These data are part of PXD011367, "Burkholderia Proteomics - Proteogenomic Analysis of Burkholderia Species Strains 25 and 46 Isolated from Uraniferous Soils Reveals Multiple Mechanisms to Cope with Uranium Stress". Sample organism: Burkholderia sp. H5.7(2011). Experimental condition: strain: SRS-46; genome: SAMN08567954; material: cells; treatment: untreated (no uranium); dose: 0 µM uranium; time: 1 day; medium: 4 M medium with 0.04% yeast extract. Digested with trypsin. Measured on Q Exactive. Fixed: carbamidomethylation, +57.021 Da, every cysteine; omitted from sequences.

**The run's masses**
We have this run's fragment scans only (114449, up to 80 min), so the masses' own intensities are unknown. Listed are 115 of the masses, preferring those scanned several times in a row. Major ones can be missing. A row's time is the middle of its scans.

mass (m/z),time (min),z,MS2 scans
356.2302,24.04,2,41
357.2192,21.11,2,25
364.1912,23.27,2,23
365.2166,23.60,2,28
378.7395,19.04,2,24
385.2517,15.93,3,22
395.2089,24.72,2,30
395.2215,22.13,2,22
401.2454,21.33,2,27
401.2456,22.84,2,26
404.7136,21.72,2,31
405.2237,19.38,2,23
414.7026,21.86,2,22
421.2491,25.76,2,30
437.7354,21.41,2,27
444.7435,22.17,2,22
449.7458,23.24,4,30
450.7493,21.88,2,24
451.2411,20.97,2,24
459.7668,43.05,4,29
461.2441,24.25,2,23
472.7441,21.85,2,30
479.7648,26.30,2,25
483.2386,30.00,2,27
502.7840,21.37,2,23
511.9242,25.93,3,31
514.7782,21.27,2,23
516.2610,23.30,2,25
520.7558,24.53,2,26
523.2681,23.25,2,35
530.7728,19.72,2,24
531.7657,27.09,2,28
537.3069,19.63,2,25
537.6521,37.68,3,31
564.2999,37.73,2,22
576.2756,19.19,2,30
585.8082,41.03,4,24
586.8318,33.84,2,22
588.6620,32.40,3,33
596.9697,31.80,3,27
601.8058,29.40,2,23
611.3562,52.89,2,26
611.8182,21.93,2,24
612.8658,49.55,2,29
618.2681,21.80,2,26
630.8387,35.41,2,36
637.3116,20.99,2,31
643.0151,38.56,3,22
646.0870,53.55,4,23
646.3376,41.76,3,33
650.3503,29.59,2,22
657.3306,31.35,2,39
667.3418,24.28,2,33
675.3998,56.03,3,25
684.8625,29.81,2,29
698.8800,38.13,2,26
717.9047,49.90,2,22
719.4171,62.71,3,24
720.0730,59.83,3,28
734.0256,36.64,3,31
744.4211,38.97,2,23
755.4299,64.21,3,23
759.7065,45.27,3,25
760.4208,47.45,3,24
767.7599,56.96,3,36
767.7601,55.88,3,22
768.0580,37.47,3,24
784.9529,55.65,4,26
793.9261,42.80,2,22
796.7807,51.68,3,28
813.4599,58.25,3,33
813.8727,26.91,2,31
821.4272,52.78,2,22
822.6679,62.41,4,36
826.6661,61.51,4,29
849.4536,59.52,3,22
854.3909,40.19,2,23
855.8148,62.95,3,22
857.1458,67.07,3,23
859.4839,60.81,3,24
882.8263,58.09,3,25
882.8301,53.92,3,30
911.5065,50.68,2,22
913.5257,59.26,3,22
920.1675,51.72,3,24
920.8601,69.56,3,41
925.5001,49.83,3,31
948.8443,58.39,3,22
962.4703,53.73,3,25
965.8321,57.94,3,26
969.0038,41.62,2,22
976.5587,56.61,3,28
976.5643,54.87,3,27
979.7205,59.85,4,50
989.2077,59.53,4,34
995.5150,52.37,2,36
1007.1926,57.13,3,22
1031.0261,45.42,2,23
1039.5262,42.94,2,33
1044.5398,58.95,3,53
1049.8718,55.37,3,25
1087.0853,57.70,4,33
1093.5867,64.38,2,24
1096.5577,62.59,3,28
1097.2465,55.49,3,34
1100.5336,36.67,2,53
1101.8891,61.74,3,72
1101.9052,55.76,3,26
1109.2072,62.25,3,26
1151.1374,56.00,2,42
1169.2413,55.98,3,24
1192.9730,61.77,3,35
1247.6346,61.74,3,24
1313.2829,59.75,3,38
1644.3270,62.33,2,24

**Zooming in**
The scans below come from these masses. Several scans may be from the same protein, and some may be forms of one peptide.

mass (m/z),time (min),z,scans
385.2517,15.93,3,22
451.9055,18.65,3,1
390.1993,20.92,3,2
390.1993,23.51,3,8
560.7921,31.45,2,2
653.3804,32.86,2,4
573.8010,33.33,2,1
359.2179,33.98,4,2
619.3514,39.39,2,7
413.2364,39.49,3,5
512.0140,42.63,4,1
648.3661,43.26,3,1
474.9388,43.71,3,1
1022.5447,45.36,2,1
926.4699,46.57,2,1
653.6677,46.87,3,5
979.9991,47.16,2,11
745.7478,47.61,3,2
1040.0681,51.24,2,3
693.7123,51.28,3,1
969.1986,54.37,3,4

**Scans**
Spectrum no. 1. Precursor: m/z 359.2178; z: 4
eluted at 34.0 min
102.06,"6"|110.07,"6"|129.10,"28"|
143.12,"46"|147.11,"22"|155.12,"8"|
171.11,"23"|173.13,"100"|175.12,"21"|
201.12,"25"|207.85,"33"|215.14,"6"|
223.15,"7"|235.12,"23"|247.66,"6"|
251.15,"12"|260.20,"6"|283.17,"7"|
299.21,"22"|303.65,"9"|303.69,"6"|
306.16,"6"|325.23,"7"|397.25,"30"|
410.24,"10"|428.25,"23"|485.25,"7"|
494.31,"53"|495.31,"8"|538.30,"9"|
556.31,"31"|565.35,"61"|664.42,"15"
Interpretation: KAVEAGLTVAPHIK (confident, 99%)
Fragment assignments: 102.06: Imm-E; 110.07: Imm-H; 129.10: y1-H2O; 143.12: internal AV-CO; 147.11: y1; 171.11: internal AV; 173.13: internal TV-CO; 201.12: internal TV; 215.14: internal LT; 223.15: internal HI-CO; 235.12: internal PH; 247.66: y4²⁺; 251.15: internal HI; 260.20: y2; 283.17: y5²⁺; 299.21: b3; 306.16: internal APH; 397.25: y3; 410.24: b4-H2O; 428.25: b4; 494.31: y4; 538.30: b6-H2O; 556.31: b6; 565.35: y5; 664.42: y6

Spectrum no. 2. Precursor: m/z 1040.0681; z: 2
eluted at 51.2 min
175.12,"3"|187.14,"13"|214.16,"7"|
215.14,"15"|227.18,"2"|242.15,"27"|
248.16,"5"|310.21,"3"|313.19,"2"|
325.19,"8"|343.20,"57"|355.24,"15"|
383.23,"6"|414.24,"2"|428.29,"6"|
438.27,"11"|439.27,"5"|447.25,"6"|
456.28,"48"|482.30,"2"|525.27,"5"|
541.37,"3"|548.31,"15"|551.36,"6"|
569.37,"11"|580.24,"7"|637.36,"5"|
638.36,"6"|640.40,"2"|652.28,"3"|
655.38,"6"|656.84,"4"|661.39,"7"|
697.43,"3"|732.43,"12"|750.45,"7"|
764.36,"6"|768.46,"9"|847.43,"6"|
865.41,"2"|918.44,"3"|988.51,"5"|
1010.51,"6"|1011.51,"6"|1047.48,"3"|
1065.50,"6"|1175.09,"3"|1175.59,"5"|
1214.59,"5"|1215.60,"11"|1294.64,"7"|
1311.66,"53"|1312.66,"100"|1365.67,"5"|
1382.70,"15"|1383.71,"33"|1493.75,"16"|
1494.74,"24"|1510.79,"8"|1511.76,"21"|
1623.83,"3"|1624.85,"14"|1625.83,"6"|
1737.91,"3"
Interpretation: TLQLIQAPGFYDALTAQTK (confident, 99%)
Fragment assignments: 187.14: a2; 214.16: internal LQ-CO; 215.14: b2; 227.18: internal LI; 242.15: internal LQ; 248.16: y2; 313.19: internal IQA; 325.19: b3-H2O; 343.20: b3; 355.24: internal LQL; 414.24: internal LTAQ; 428.29: a4; 438.27: b4-H2O; 447.25: y4; 456.28: b4; 541.37: a5; 548.31: y5; 551.36: b5-H2O; 569.37: b5; 580.24: internal PGFYD; 661.39: y6; 697.43: b6; 732.43: y7; 750.45: b7-H2O; 768.46: b7; 1010.51: y9; 1011.51: y9 isotope; 1214.59: y11; 1294.64: y12-NH3; 1311.66: y12; 1365.67: y13-NH3; 1382.70: y13; 1493.75: y14-NH3; 1494.74: y14-NH3 isotope; 1623.83: y15

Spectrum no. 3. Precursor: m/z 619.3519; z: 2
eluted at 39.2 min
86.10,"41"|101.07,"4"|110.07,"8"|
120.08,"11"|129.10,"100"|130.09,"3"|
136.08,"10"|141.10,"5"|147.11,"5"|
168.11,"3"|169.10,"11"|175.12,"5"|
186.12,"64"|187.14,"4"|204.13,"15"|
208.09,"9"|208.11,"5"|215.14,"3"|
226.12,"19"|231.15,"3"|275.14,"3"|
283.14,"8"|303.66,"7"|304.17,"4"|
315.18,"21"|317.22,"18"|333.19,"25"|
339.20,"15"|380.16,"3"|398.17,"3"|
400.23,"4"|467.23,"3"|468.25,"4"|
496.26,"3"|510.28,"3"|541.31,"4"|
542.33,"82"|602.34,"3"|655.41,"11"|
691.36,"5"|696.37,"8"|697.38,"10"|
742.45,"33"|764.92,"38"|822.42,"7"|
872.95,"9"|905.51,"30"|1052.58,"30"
Interpretation: GKFYSLPQLGK (confident, 99%)
Fragment assignments: 86.10: Imm-L/I; 101.07: Imm-Q; 120.08: Imm-F; 129.10: y1-H2O; 130.09: y1-NH3; 136.08: Imm-Y; 147.11: y1; 168.11: b2-H2O; 169.10: b2-NH3; 186.12: b2; 204.13: y2; 226.12: internal PQ; 283.14: b5-H2O²⁺; 315.18: b3-H2O; 317.22: y3; 333.19: b3; 339.20: internal LPQ; 380.16: internal FYS-H2O; 398.17: internal FYS; 496.26: b4; 542.33: y5; 655.41: y6; 696.37: b6; 742.45: y7; 905.51: y8; 1052.58: y9

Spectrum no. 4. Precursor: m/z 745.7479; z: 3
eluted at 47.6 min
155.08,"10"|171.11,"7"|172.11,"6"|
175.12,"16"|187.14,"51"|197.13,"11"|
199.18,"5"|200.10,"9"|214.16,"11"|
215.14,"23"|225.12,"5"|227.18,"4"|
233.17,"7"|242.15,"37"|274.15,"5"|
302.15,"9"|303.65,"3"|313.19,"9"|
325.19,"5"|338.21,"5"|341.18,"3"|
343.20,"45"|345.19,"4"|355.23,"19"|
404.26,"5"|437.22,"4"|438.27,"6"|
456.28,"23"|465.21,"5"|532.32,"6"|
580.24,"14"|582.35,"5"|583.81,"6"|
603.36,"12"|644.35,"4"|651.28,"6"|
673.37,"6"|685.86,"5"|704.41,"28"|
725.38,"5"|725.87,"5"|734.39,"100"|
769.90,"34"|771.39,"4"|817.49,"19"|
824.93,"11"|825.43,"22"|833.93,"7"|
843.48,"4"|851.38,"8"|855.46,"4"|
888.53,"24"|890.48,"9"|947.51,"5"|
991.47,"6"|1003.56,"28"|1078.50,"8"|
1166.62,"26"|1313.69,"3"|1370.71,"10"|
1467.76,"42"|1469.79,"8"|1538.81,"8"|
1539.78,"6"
Compared with scan 2, this peptide measures about 156.10 Da heavier. Shared peaks include scan 2's b2, b3 and b4. Shifted by that mass: scan 2's y2 to 404.26 (y3 here), y4 to 603.36 (y5 here), y5 to 704.41 (y6 here), y6 to 817.49 (y7 here), y7 to 888.53 (y8 here).
Interpretation: TLQLIQAPGFYDALTAQTKR (confident, 99%)
Fragment assignments: 155.08: internal PG; 172.11: internal QA-CO; 175.12: y1; 187.14: a2; 197.13: b2-H2O; 199.18: internal LI-CO; 200.10: internal QA; 214.16: internal LQ-CO; 215.14: b2; 227.18: internal LI; 242.15: internal LQ; 302.15: internal PGF; 313.19: internal IQA; 325.19: b3-H2O; 343.20: b3; 355.23: internal LQL; 404.26: y3; 438.27: b4-H2O; 456.28: b4; 465.21: internal PGFY; 532.32: y4; 580.24: internal PGFYD; 583.81: y10²⁺; 603.36: y5; 651.28: internal PGFYDA; 685.86: y12²⁺; 704.41: y6; 725.38: y13-H2O²⁺; 725.87: y13-NH3²⁺; 734.39: y13²⁺; 769.90: y14²⁺; 817.49: y7; 824.93: y15-H2O²⁺; 825.43: y15-NH3²⁺; 833.93: y15²⁺; 888.53: y8; 890.48: y16²⁺; 1003.56: y9; 1166.62: y10; 1313.69: y11; 1370.71: y12; 1467.76: y13; 1538.81: y14

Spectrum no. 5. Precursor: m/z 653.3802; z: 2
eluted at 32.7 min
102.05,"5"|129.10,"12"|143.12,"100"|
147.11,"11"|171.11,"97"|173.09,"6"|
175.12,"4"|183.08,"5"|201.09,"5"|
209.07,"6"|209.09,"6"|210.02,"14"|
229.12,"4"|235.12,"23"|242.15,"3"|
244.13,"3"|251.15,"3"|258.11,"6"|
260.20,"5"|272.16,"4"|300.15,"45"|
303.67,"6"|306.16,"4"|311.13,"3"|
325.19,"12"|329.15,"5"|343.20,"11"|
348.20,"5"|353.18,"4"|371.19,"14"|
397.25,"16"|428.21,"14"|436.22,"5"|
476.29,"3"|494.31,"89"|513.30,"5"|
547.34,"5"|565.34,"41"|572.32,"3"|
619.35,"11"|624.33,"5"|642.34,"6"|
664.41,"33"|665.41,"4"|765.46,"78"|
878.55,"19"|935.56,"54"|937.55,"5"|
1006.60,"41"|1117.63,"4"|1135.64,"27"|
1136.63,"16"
Against scan 1, this peptide measures about 128.10 Da lighter. Shared peaks include scan 1's y1, y2, y3, y4, y5 and y6. Moved by the same mass: that scan's b3 to 171.11 (b2 here), b4 to 300.15 (b3 here), b6 to 428.21 (b5 here).
Interpretation: AVEAGLTVAPHIK (confident, 99%)
Fragment assignments: 102.05: Imm-E; 129.10: y1-H2O; 143.12: a2; 147.11: y1; 171.11: b2; 173.09: internal EA-CO; 183.08: internal EA-H2O; 201.09: internal EA; 229.12: internal VE; 235.12: internal PH; 242.15: internal AGL; 251.15: internal HI; 258.11: internal EAG; 260.20: y2; 272.16: a3; 300.15: b3; 306.16: internal APH; 343.20: a4; 348.20: internal PHI; 353.18: b4-H2O; 371.19: b4; 397.25: y3; 428.21: b5; 494.31: y4; 565.34: y5; 624.33: b7-H2O; 642.34: b7; 664.41: y6; 765.46: y7; 878.55: y8; 935.56: y9; 1006.60: y10; 1117.63: y11-H2O; 1135.64: y11

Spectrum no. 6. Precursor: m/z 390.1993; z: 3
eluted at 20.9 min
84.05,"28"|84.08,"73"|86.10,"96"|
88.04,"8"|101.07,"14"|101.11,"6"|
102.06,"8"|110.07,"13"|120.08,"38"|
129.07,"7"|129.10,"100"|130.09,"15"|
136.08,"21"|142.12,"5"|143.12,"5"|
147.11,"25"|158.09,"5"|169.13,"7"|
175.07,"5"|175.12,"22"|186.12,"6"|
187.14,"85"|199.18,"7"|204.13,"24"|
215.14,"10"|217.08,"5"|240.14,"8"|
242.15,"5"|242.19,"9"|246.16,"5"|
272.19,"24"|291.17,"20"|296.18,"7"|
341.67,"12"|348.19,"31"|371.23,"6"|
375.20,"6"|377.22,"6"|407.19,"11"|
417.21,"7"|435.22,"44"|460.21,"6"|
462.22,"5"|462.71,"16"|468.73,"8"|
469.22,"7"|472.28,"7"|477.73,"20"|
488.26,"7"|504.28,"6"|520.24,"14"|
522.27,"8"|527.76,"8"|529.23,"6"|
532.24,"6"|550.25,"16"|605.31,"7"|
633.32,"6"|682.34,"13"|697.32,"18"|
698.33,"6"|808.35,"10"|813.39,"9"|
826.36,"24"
Interpretation: TLKEFDSGSGK (confident, 99%)
Fragment assignments: 84.05: Imm-E-H2O; 84.08: Imm-K-NH3; 86.10: Imm-L/I; 88.04: Imm-D; 101.11: Imm-K; 102.06: Imm-E; 120.08: Imm-F; 129.10: y1-H2O; 130.09: y1-NH3; 147.11: y1; 186.12: y2-H2O; 187.14: a2; 204.13: y2; 215.14: b2; 242.19: internal LK; 291.17: y3; 348.19: y4; 371.23: internal LKE; 417.21: y5-H2O; 435.22: y5; 468.73: y9-H2O²⁺; 469.22: y9-NH3²⁺; 472.28: b4; 477.73: y9²⁺; 520.24: internal KEFD; 532.24: y6-H2O; 550.25: y6; 697.32: y7; 808.35: y8-H2O; 826.36: y8

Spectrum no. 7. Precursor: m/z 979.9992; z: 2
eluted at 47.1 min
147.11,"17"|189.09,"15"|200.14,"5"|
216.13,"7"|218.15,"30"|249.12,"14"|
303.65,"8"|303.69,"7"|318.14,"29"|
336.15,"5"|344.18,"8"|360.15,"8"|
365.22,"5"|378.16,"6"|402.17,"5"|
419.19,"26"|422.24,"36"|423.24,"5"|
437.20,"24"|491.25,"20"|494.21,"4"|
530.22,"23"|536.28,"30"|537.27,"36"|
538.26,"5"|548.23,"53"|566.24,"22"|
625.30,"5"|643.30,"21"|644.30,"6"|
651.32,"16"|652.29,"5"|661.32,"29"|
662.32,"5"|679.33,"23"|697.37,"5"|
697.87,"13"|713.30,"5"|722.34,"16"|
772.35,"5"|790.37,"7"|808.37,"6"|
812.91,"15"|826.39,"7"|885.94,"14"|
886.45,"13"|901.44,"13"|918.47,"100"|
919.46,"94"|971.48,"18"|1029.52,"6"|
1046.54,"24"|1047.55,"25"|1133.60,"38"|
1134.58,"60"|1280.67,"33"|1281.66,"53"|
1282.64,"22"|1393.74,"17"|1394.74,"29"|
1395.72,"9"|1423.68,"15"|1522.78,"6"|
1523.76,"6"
Interpretation: STFTDLFSKPVAENGFAK (probable, 90%)
Fragment assignments: 147.11: y1; 189.09: b2; 200.14: y2-H2O; 218.15: y2; 318.14: b3-H2O; 336.15: b3; 365.22: y3; 419.19: b4-H2O; 422.24: y4; 437.20: b4; 536.28: y5; 885.94: y16²⁺; 971.48: precursor-NH3²⁺; 1423.68: b13; 1522.78: y14

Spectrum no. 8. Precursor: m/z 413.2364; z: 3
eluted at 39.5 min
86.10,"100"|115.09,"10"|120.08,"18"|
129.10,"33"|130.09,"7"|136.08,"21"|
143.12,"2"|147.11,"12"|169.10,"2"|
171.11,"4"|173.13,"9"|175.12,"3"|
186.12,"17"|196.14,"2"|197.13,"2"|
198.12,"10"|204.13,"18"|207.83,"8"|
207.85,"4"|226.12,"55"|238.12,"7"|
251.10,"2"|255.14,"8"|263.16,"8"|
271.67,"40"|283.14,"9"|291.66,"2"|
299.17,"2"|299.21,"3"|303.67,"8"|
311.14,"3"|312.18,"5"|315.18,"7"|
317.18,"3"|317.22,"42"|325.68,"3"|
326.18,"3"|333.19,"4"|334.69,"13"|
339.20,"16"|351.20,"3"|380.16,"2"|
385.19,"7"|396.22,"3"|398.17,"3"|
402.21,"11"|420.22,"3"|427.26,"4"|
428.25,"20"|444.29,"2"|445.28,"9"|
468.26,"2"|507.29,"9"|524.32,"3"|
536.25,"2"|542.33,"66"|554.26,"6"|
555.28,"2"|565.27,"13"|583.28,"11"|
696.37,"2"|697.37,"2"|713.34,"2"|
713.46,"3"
Same neutral mass as scan 3, at another charge and at about the same time. The peaks in common include that scan's b2, b3, b6, y1, y2, y3 and y5.
Interpretation: GKFYSLPQLGK (probable, 95%)
Fragment assignments: 86.10: Imm-L/I; 120.08: Imm-F; 129.10: y1-H2O; 130.09: y1-NH3; 136.08: Imm-Y; 143.12: internal LG-CO; 147.11: y1; 169.10: b2-NH3; 171.11: internal LG; 186.12: b2; 198.12: internal PQ-CO; 204.13: y2; 226.12: internal PQ; 251.10: internal YS; 263.16: y5-NH3²⁺; 271.67: y5²⁺; 283.14: b5-H2O²⁺; 299.17: internal QLG; 299.21: y3-H2O; 311.14: internal FY; 315.18: b3-H2O; 317.22: y3; 333.19: b3; 339.20: internal LPQ; 380.16: internal FYS-H2O; 396.22: internal PQLG; 398.17: internal FYS; 427.26: y4-H2O; 428.25: y4-NH3; 445.28: y4; 542.33: y5; 565.27: b5-H2O; 583.28: b5; 696.37: b6

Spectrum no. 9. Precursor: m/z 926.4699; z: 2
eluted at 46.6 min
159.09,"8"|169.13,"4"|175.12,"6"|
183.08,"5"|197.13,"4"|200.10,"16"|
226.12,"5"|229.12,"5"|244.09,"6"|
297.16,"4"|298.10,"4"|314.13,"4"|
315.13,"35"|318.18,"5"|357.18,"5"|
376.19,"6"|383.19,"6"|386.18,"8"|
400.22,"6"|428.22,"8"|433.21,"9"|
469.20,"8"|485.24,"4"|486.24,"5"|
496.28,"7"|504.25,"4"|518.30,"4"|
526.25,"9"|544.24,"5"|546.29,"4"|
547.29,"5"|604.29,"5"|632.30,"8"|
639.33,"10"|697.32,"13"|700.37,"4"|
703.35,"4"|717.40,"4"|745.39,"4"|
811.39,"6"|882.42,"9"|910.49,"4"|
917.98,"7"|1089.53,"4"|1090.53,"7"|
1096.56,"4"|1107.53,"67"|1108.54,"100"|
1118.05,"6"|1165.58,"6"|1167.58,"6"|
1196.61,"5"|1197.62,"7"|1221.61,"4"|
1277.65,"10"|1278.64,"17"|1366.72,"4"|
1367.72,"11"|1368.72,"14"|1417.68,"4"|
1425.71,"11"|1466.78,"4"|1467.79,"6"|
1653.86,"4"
Interpretation: AQDLFGIPKAGDIDYTK (probable, 85%)
Fragment assignments: 183.08: b2-NH3; 200.10: b2; 244.09: internal AGD; 298.10: b3-NH3; 315.13: b3; 318.18: internal LFG; 357.18: internal QDL; 376.19: internal DLF; 400.22: a4; 428.22: b4; 433.21: internal DLFG; 504.25: internal QDLF; 526.25: y4; 632.30: b6; 639.33: y5; 745.39: b7; 811.39: y7; 882.42: y8; 1090.53: y10-NH3

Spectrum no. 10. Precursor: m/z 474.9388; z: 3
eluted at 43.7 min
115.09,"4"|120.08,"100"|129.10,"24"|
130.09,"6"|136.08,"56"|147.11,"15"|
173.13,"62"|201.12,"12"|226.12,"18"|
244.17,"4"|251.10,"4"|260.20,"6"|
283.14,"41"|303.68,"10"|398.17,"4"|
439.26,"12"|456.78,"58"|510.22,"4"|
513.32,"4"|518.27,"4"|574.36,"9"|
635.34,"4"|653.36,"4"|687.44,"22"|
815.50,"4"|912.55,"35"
Interpretation: FYSLPQLGKELK (confident, 99%)
Fragment assignments: 120.08: Imm-F; 129.10: y1-H2O; 130.09: y1-NH3; 136.08: Imm-Y; 147.11: y1; 173.13: internal SL-CO; 201.12: internal SL; 226.12: internal PQ; 251.10: internal YS; 260.20: y2; 283.14: a2; 398.17: b3; 456.78: y8²⁺; 513.32: y9²⁺; 574.36: y5; 653.36: internal PQLGKE; 687.44: y6; 815.50: y7; 912.55: y8

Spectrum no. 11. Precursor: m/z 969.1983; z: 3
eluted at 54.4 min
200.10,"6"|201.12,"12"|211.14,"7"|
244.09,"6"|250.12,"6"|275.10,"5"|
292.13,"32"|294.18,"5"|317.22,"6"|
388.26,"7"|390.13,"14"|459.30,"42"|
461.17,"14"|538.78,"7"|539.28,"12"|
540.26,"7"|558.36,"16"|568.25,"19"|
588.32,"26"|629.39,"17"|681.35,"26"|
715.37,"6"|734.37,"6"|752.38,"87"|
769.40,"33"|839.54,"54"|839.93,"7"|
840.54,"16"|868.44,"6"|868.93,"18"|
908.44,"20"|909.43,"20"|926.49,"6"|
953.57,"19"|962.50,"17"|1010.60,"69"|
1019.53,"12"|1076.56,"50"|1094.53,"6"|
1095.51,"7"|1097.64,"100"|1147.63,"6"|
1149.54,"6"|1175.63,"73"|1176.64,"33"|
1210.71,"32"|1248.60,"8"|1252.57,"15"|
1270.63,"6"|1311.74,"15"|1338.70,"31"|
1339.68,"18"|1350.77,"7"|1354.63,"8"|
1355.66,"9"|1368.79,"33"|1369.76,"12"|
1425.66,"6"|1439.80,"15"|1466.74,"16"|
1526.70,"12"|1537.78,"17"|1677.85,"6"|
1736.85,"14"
Interpretation: DIMAHLAPLGGVYQAGTLSGNPIAVAAGLK (confident, 99%)
Fragment assignments: 200.10: internal QA; 201.12: a2; 211.14: internal PL; 292.13: internal YQ; 317.22: y3; 388.26: y4; 459.30: y5; 538.78: b11²⁺; 540.26: a5; 558.36: y6; 568.25: b5; 588.32: b12²⁺; 629.39: y7; 681.35: b6; 734.37: b7-H2O; 752.38: b7; 769.40: b15²⁺; 839.54: y9; 953.57: y10; 962.50: b9; 1010.60: y11; 1019.53: b10; 1076.56: b11; 1097.64: y12; 1147.63: a12; 1175.63: b12; 1210.71: y13; 1311.74: y14; 1338.70: b13; 1350.77: y15-H2O; 1368.79: y15; 1439.80: y16; 1466.74: b14; 1537.78: b15; 1677.85: b17-H2O

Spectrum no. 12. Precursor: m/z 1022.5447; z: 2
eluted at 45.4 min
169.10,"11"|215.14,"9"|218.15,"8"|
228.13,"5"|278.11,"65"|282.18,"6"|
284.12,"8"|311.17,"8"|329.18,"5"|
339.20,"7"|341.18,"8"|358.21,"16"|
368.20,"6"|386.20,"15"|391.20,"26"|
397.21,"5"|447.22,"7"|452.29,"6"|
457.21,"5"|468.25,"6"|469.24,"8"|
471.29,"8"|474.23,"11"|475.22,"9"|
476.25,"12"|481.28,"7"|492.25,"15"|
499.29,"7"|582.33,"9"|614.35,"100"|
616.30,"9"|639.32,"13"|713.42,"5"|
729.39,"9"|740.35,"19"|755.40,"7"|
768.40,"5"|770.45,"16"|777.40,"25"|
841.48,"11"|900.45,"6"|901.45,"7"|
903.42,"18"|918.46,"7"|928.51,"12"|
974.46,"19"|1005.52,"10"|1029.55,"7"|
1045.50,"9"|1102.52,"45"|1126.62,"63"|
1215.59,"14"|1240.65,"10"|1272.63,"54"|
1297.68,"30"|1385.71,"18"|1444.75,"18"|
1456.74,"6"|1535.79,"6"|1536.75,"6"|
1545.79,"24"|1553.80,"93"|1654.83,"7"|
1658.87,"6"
Interpretation: AGSGLLTFGNPTSAGVPADIAK (confident, 98%)
Fragment assignments: 218.15: y2; 228.13: internal AGV; 284.12: internal PAD; 358.21: a5; 368.20: b5-H2O; 386.20: b5; 397.21: internal PADI; 468.25: internal PADIA; 471.29: a6; 481.28: b6-H2O; 499.29: b6; 582.33: b7-H2O; 614.35: y6; 713.42: y7; 729.39: b8-H2O; 770.45: y8; 841.48: y9; 900.45: b10-H2O; 901.45: b10-NH3; 918.46: b10; 928.51: y10; 1029.55: y11; 1126.62: y12; 1240.65: y13; 1297.68: y14; 1444.75: y15; 1545.79: y16; 1658.87: y17

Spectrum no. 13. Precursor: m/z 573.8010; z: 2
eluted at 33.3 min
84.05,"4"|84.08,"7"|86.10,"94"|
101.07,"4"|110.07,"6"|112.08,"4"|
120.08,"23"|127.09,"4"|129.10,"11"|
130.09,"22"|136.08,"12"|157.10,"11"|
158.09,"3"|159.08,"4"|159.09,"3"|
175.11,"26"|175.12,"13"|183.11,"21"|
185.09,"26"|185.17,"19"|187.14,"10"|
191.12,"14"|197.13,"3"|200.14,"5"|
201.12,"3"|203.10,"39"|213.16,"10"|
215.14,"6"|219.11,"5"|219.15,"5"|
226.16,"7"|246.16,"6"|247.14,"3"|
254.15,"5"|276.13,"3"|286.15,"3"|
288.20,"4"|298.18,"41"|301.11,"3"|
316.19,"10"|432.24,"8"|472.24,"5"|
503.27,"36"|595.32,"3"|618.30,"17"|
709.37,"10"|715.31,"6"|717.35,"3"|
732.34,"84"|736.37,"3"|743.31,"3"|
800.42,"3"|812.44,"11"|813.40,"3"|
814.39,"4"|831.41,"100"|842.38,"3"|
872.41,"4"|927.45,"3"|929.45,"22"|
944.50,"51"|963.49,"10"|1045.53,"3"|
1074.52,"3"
Interpretation: TTIVNDAWAR (confident, 99%)
Fragment assignments: 86.10: Imm-L/I; 158.09: y1-NH3; 159.09: Imm-W; 175.11: a2; 175.12: y1; 185.09: b2-H2O; 185.17: internal IV-CO; 187.14: internal TI-CO; 197.13: internal TI-H2O; 203.10: b2; 213.16: internal IV; 215.14: internal TI; 246.16: y2; 298.18: b3-H2O; 301.11: internal NDA; 316.19: b3; 432.24: y3; 503.27: y4; 618.30: y5; 715.31: y6-NH3; 732.34: y6; 813.40: y7-H2O; 814.39: y7-NH3; 831.41: y7; 944.50: y8; 1045.53: y9

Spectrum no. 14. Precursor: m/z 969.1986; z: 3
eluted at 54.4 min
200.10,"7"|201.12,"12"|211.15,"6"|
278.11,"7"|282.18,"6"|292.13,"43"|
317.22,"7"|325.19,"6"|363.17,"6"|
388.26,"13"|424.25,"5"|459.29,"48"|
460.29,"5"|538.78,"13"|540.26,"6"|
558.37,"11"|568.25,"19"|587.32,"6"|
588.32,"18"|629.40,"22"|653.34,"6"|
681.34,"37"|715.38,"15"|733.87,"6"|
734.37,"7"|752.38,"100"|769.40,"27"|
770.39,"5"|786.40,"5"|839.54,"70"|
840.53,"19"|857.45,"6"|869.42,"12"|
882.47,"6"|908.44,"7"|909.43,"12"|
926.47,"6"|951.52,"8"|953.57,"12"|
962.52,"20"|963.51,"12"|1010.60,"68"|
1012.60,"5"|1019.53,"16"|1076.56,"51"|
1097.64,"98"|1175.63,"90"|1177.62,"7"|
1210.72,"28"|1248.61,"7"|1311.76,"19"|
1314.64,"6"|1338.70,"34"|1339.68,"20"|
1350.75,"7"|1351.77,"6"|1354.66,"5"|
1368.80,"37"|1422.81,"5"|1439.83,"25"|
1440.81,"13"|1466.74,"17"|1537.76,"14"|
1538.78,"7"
The same precursor as scan 11 and at about the same time. The peaks in common include scan 11's y9, y10, y11, y12, y13, y14, y15 and y16.
Interpretation: DIMAHLAPLGGVYQAGTLSGNPIAVAAGLK (confident, 99%)
Fragment assignments: 200.10: internal QA; 201.12: a2; 211.15: internal PL; 282.18: internal LAP; 292.13: internal YQ; 317.22: y3; 325.19: internal NPI; 363.17: internal YQA; 388.26: y4; 424.25: internal PLGGV; 459.29: y5; 538.78: b11²⁺; 540.26: a5; 558.37: y6; 568.25: b5; 587.32: internal PLGGVY; 588.32: b12²⁺; 629.40: y7; 653.34: a6; 681.34: b6; 733.87: b14²⁺; 734.37: b7-H2O; 752.38: b7; 769.40: b15²⁺; 839.54: y9; 857.45: y18-NH3²⁺; 953.57: y10; 962.52: b9; 963.51: precursor-NH3³⁺; 1010.60: y11; 1019.53: b10; 1076.56: b11; 1097.64: y12; 1175.63: b12; 1210.72: y13; 1311.76: y14; 1338.70: b13; 1350.75: y15-H2O; 1351.77: y15-NH3; 1368.80: y15; 1422.81: y16-NH3; 1439.83: y16; 1466.74: b14; 1537.76: b15

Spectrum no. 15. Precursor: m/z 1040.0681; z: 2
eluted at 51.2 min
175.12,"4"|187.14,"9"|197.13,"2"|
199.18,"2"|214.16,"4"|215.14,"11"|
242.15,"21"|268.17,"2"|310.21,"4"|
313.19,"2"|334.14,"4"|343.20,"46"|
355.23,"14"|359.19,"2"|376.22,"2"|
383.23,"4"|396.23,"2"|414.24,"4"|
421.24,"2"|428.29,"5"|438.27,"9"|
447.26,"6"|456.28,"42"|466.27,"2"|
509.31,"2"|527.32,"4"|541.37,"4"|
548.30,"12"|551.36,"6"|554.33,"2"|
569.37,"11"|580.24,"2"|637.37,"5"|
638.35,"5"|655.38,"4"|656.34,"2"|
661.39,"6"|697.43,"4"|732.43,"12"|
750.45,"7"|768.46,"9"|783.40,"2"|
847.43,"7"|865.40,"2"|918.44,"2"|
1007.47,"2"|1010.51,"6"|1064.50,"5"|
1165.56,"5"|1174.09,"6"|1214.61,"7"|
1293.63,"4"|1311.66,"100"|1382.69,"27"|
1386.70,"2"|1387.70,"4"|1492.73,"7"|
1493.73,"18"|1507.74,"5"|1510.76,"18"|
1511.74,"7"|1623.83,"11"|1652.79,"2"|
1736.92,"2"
Same precursor as scan 2 and at about the same time. Shared peaks include that scan's y5, y6, y7, y9, y11, y12, y13 and y15.
Interpretation: TLQLIQAPGFYDALTAQTK (confident, 99%)
Fragment assignments: 187.14: a2; 197.13: b2-H2O; 214.16: internal LQ-CO; 215.14: b2; 242.15: internal LQ; 313.19: internal IQA; 343.20: b3; 355.23: internal LQL; 359.19: y3-NH3; 376.22: y3; 414.24: internal LTAQ; 428.29: a4; 438.27: b4-H2O; 447.26: y4; 456.28: b4; 541.37: a5; 548.30: y5; 551.36: b5-H2O; 569.37: b5; 580.24: internal PGFYD; 656.34: y12²⁺; 661.39: y6; 697.43: b6; 732.43: y7; 750.45: b7-H2O; 768.46: b7; 1010.51: y9; 1214.61: y11; 1311.66: y12; 1382.69: y13; 1493.73: y14-NH3; 1510.76: y14; 1623.83: y15; 1736.92: y16

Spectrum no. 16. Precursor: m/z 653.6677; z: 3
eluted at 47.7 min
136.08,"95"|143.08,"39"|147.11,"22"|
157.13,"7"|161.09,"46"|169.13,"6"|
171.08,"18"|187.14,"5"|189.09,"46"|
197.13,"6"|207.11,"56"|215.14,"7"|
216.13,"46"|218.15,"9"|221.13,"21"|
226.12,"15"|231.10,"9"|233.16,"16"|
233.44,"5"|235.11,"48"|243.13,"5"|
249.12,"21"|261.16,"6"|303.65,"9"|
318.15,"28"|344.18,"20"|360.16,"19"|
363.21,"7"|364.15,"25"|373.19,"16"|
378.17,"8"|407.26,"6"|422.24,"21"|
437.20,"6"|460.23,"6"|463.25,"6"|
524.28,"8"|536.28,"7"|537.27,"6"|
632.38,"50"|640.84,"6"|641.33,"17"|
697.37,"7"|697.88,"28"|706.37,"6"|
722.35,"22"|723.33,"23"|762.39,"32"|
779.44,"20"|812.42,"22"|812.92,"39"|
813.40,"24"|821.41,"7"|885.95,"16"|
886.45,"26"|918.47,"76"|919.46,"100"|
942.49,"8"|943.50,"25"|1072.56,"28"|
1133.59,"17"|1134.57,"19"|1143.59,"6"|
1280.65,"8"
Same neutral mass as scan 7, in a different charge state. Recurring here: that scan's b2, b4, y1, y2, y4, y5 and y16²⁺.
Interpretation: STFTDLFSKPVAENGFAK (probable, 90%)
Fragment assignments: 147.11: y1; 161.09: a2; 171.08: b2-H2O; 189.09: b2; 218.15: y2; 318.15: b3-H2O; 422.24: y4; 437.20: b4; 536.28: y5; 812.42: y15²⁺; 812.92: y15²⁺ isotope; 885.95: y16²⁺; 886.45: y16²⁺ isotope

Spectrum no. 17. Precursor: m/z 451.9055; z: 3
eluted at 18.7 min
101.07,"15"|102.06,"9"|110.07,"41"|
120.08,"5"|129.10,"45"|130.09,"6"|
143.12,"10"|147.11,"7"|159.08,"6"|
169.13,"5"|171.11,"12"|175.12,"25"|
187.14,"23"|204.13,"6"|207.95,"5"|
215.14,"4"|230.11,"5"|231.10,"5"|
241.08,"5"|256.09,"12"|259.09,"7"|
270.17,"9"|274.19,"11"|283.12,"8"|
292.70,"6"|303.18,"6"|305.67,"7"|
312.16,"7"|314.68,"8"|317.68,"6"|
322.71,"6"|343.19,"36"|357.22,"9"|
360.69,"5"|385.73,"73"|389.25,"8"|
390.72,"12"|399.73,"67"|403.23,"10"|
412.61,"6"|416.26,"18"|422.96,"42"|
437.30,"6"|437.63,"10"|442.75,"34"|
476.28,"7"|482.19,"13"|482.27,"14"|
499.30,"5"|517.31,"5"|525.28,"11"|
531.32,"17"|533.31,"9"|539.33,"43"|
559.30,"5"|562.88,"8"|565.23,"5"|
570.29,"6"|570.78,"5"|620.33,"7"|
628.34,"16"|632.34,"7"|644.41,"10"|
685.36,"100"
Against scan 6, this peptide measures about 185.12 Da heavier. Recurring here: scan 6's b2, y1 and y2. Moved by the same mass, divided by the ion's charge: scan 6's y3 to 476.28 (y5 here), y4 to 533.31 (y6 here), y5 to 620.33 (y7 here), y9²⁺ to 570.29 (y11²⁺ here).
Interpretation: TLKEFDSGSGKGK (probable, 90%)
Fragment assignments: 102.06: Imm-E; 120.08: Imm-F; 129.10: y1-H2O; 130.09: y1-NH3; 147.11: y1; 187.14: a2; 204.13: y2; 215.14: b2; 389.25: y4; 476.28: y5; 533.31: y6; 570.29: y11²⁺; 620.33: y7

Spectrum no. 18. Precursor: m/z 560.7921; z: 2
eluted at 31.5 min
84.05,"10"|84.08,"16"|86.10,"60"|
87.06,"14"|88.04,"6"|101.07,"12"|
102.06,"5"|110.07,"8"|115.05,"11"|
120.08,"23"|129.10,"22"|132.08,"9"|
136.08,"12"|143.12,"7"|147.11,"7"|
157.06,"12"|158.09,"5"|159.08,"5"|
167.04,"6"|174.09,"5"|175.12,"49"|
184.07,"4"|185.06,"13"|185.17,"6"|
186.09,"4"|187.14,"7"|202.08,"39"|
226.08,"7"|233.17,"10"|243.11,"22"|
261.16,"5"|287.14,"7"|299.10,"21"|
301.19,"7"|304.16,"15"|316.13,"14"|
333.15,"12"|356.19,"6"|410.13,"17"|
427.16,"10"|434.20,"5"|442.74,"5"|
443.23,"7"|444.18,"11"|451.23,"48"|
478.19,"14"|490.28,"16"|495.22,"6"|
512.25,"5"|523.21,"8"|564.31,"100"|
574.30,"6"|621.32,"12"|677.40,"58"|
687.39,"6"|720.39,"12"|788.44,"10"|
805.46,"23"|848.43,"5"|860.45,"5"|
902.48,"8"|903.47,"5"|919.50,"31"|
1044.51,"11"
Interpretation: SNNQILFER (confident, 99%)
Fragment assignments: 84.05: Imm-E-H2O; 86.10: Imm-L/I; 87.06: Imm-N; 101.07: Imm-Q; 102.06: Imm-E; 120.08: Imm-F; 158.09: y1-NH3; 174.09: a2; 175.12: y1; 184.07: b2-H2O; 185.06: b2-NH3; 202.08: b2; 233.17: internal LF-CO; 243.11: internal NQ; 261.16: internal LF; 287.14: y2-NH3; 299.10: b3-NH3; 304.16: y2; 316.13: b3; 356.19: internal NQI; 427.16: b4-NH3; 434.20: y3-NH3; 444.18: b4; 451.23: y3; 564.31: y4; 677.40: y5; 788.44: y6-NH3; 805.46: y6; 902.48: y7-NH3; 919.50: y7

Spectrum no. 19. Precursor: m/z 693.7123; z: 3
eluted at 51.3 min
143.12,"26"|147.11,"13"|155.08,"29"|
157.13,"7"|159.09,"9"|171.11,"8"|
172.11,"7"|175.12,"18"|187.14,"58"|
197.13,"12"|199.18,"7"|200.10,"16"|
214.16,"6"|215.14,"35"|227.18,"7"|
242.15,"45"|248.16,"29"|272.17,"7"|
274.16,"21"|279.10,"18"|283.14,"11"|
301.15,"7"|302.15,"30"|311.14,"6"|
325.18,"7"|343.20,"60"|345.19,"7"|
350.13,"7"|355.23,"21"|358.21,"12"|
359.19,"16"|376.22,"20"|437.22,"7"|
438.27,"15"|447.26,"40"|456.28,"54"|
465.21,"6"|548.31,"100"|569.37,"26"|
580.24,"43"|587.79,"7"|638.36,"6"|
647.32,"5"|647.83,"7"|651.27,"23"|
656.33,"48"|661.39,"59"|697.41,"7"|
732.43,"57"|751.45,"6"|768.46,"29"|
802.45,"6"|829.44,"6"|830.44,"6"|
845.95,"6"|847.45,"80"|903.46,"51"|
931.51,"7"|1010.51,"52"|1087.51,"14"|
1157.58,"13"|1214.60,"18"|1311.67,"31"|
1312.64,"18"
Same neutral mass as scan 2, at another charge and at about the same time. Shared peaks include scan 2's y2, y4, y5, y6, y7, y9, y11 and y12.
Interpretation: TLQLIQAPGFYDALTAQTK (confident, 99%)
Fragment assignments: 147.11: y1; 155.08: internal PG; 172.11: internal QA-CO; 187.14: a2; 197.13: b2-H2O; 199.18: internal LI-CO; 200.10: internal QA; 214.16: internal LQ-CO; 215.14: b2; 227.18: internal LI; 242.15: internal LQ; 248.16: y2; 279.10: internal YD; 283.14: internal FY-CO; 301.15: internal TAQ; 302.15: internal PGF; 311.14: internal FY; 325.18: b3-H2O; 343.20: b3; 350.13: internal YDA; 355.23: internal LQL; 358.21: y3-H2O; 359.19: y3-NH3; 376.22: y3; 438.27: b4-H2O; 447.26: y4; 456.28: b4; 465.21: internal PGFY; 548.31: y5; 569.37: b5; 580.24: internal PGFYD; 647.32: y12-H2O²⁺; 647.83: y12-NH3²⁺; 651.27: internal PGFYDA; 656.33: y12²⁺; 661.39: y6; 732.43: y7; 751.45: b7-NH3; 768.46: b7; 829.44: y8-H2O; 847.45: y8; 1010.51: y9; 1157.58: y10; 1214.60: y11; 1311.67: y12

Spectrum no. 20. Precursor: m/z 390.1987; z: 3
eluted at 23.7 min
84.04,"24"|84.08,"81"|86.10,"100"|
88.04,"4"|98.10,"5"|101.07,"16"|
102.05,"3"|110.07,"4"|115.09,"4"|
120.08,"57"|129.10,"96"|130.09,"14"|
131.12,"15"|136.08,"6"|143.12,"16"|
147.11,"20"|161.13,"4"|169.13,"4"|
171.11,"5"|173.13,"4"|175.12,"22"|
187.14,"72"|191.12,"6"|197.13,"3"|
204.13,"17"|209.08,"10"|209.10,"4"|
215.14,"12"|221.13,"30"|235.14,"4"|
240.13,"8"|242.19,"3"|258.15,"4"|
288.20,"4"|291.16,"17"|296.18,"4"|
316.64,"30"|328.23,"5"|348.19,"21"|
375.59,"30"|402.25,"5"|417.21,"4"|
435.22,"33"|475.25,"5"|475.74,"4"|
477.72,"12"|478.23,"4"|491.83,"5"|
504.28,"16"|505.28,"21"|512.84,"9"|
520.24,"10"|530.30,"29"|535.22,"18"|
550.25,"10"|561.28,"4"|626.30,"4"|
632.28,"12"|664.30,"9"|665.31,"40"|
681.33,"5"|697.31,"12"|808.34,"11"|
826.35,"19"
Same precursor as scan 6, but 3 min later. Recurring here: that scan's y2, y3, y4, y5, y6, y7, y8 and y9²⁺.
Interpretation: TLKEFDSGSGK (confident, 99%)
Fragment assignments: 84.04: Imm-E-H2O; 84.08: Imm-K-NH3; 86.10: Imm-L/I; 88.04: Imm-D; 102.05: Imm-E; 120.08: Imm-F; 129.10: y1-H2O; 130.09: y1-NH3; 147.11: y1; 187.14: a2; 197.13: b2-H2O; 204.13: y2; 209.10: y5-H2O²⁺; 215.14: b2; 240.13: internal KE-H2O; 242.19: internal LK; 258.15: internal KE; 291.16: y3; 348.19: y4; 417.21: y5-H2O; 435.22: y5; 477.72: y9²⁺; 520.24: internal KEFD; 550.25: y6; 697.31: y7; 808.34: y8-H2O; 826.35: y8

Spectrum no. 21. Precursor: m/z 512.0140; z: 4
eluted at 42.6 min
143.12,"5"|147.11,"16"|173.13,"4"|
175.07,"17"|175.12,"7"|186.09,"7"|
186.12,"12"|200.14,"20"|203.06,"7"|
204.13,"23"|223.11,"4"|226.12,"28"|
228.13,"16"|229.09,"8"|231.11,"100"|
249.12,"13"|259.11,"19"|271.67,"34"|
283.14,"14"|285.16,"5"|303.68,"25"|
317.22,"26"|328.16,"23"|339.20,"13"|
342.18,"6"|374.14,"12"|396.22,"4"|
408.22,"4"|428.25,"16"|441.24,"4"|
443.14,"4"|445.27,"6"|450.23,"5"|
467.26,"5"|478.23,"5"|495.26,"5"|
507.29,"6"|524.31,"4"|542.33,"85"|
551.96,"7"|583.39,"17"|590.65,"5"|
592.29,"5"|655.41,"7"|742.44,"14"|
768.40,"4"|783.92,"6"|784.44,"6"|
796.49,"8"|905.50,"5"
Relative to scan 3, the neutral mass is about 807.34 Da heavier. Shared peaks include scan 3's y1, y2, y3, y5, y6, y7 and y8.
Interpretation: EFDSGSGKGKFYSLPQLGK (confident, 99%)
Fragment assignments: 147.11: y1; 175.07: internal DS-CO; 186.12: y2-H2O; 203.06: internal DS; 204.13: y2; 226.12: internal PQ; 249.12: a2; 259.11: b2-H2O; 271.67: y5²⁺; 317.22: y3; 339.20: internal LPQ; 374.14: b3-H2O; 396.22: internal PQLG; 428.25: y4-NH3; 445.27: y4; 542.33: y5; 551.96: y16³⁺; 655.41: y6; 742.44: y7; 783.92: y15²⁺; 905.50: y8

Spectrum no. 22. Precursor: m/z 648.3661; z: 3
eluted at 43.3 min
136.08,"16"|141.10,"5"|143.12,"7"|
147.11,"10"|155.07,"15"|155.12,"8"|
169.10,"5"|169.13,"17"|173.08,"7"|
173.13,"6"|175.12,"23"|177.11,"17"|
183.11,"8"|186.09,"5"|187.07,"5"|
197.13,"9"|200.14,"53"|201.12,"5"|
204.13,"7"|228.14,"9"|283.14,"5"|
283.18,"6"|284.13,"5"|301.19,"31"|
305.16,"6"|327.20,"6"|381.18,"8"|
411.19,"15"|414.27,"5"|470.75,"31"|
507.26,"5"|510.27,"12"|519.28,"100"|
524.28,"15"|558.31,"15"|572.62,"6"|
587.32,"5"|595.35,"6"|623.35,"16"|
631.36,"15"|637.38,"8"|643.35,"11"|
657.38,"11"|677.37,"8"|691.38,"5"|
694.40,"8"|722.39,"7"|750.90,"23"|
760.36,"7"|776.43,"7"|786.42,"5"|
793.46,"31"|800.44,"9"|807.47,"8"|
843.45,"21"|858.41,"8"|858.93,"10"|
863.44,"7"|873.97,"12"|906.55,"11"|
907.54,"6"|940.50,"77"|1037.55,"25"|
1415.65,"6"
Interpretation: VPANQIIGLPPGEVFVHR (confident, 99%)
Fragment assignments: 141.10: internal PA-CO; 169.10: internal PA; 169.13: a2; 175.12: y1; 186.09: internal AN; 187.07: internal GE; 197.13: b2; 283.14: internal PAN; 284.13: internal PGE; 381.18: internal PPGE; 470.75: y8²⁺; 510.27: b5; 519.28: y9²⁺; 524.28: internal PANQI; 558.31: y4; 595.35: a6; 623.35: b6; 657.38: y5; 776.43: b8-NH3; 786.42: y6; 793.46: b8; 843.45: y7; 940.50: y8; 1037.55: y9

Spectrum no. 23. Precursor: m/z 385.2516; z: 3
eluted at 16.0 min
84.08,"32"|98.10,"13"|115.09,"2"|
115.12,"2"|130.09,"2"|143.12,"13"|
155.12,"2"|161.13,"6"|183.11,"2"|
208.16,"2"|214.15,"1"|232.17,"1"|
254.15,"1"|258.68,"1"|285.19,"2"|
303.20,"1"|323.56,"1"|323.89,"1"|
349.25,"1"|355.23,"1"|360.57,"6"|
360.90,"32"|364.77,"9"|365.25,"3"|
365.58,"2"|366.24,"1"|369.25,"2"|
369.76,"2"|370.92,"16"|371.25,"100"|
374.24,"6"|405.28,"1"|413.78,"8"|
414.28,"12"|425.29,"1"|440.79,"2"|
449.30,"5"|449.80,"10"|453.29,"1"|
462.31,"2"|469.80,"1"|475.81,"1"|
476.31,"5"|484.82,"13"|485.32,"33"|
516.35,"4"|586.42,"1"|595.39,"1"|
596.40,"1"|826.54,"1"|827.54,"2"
Interpretation: none found

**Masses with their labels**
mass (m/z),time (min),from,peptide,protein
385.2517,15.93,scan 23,unknown,-
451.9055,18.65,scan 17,TLKEFDSGSGKGK,acnA
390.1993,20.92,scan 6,TLKEFDSGSGK,acnA
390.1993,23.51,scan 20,TLKEFDSGSGK,acnA
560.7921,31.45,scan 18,SNNQILFER,hemL
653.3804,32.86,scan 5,AVEAGLTVAPHIK,a variant or close relative of acnA
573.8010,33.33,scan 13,TTIVNDAWAR,Carbonic anhydrase 2 (A0A2S8J5K1)
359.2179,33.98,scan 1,KAVEAGLTVAPHIK,a variant or close relative of acnA
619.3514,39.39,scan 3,GKFYSLPQLGK,acnA
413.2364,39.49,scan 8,GKFYSLPQLGK,acnA
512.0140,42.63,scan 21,EFDSGSGKGKFYSLPQLGK,acnA
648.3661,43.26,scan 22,VPANQIIGLPPGEVFVHR,Carbonic anhydrase 2 (A0A2S8J5K1)
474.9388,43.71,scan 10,FYSLPQLGKELK,acnA
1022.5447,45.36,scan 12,AGSGLLTFGNPTSAGVPADIAK,hemL
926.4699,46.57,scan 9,AQDLFGIPKAGDIDYTK,a variant or close relative of acnA
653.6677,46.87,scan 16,STFTDLFSKPVAENGFAK,a variant or close relative of acnA
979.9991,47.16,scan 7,STFTDLFSKPVAENGFAK,a variant or close relative of acnA
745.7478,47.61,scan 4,TLQLIQAPGFYDALTAQTKR,hemL
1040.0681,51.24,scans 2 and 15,TLQLIQAPGFYDALTAQTK,hemL
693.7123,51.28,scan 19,TLQLIQAPGFYDALTAQTK,hemL
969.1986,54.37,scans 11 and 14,DIMAHLAPLGGVYQAGTLSGNPIAVAAGLK,hemL

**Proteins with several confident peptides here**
- Scans 1, 3, 5, 6, 7, 8, 9, 10, 16, 17, 20 and 21: 9 peptides of Aconitate hydratase (acnA, A0A117XV76, Burkholderia ubonensis) or of its close relatives.
- Scans 2, 4, 11, 12, 14, 15, 18 and 19: 5 peptides of Glutamate-1-semialdehyde 2,1-aminomutase (hemL, A0A117XC04, Burkholderia ubonensis). These scans cover residues 2-10, 153-174 and 281-330 of its 428 residues.
- Scans 13 and 22: 2 peptides of Carbonic anhydrase 2 (C5615_01395, A0A2S8J5K1, Burkholderia cepacia). These scans cover residues 51-68 and 166-175 of its 255 residues.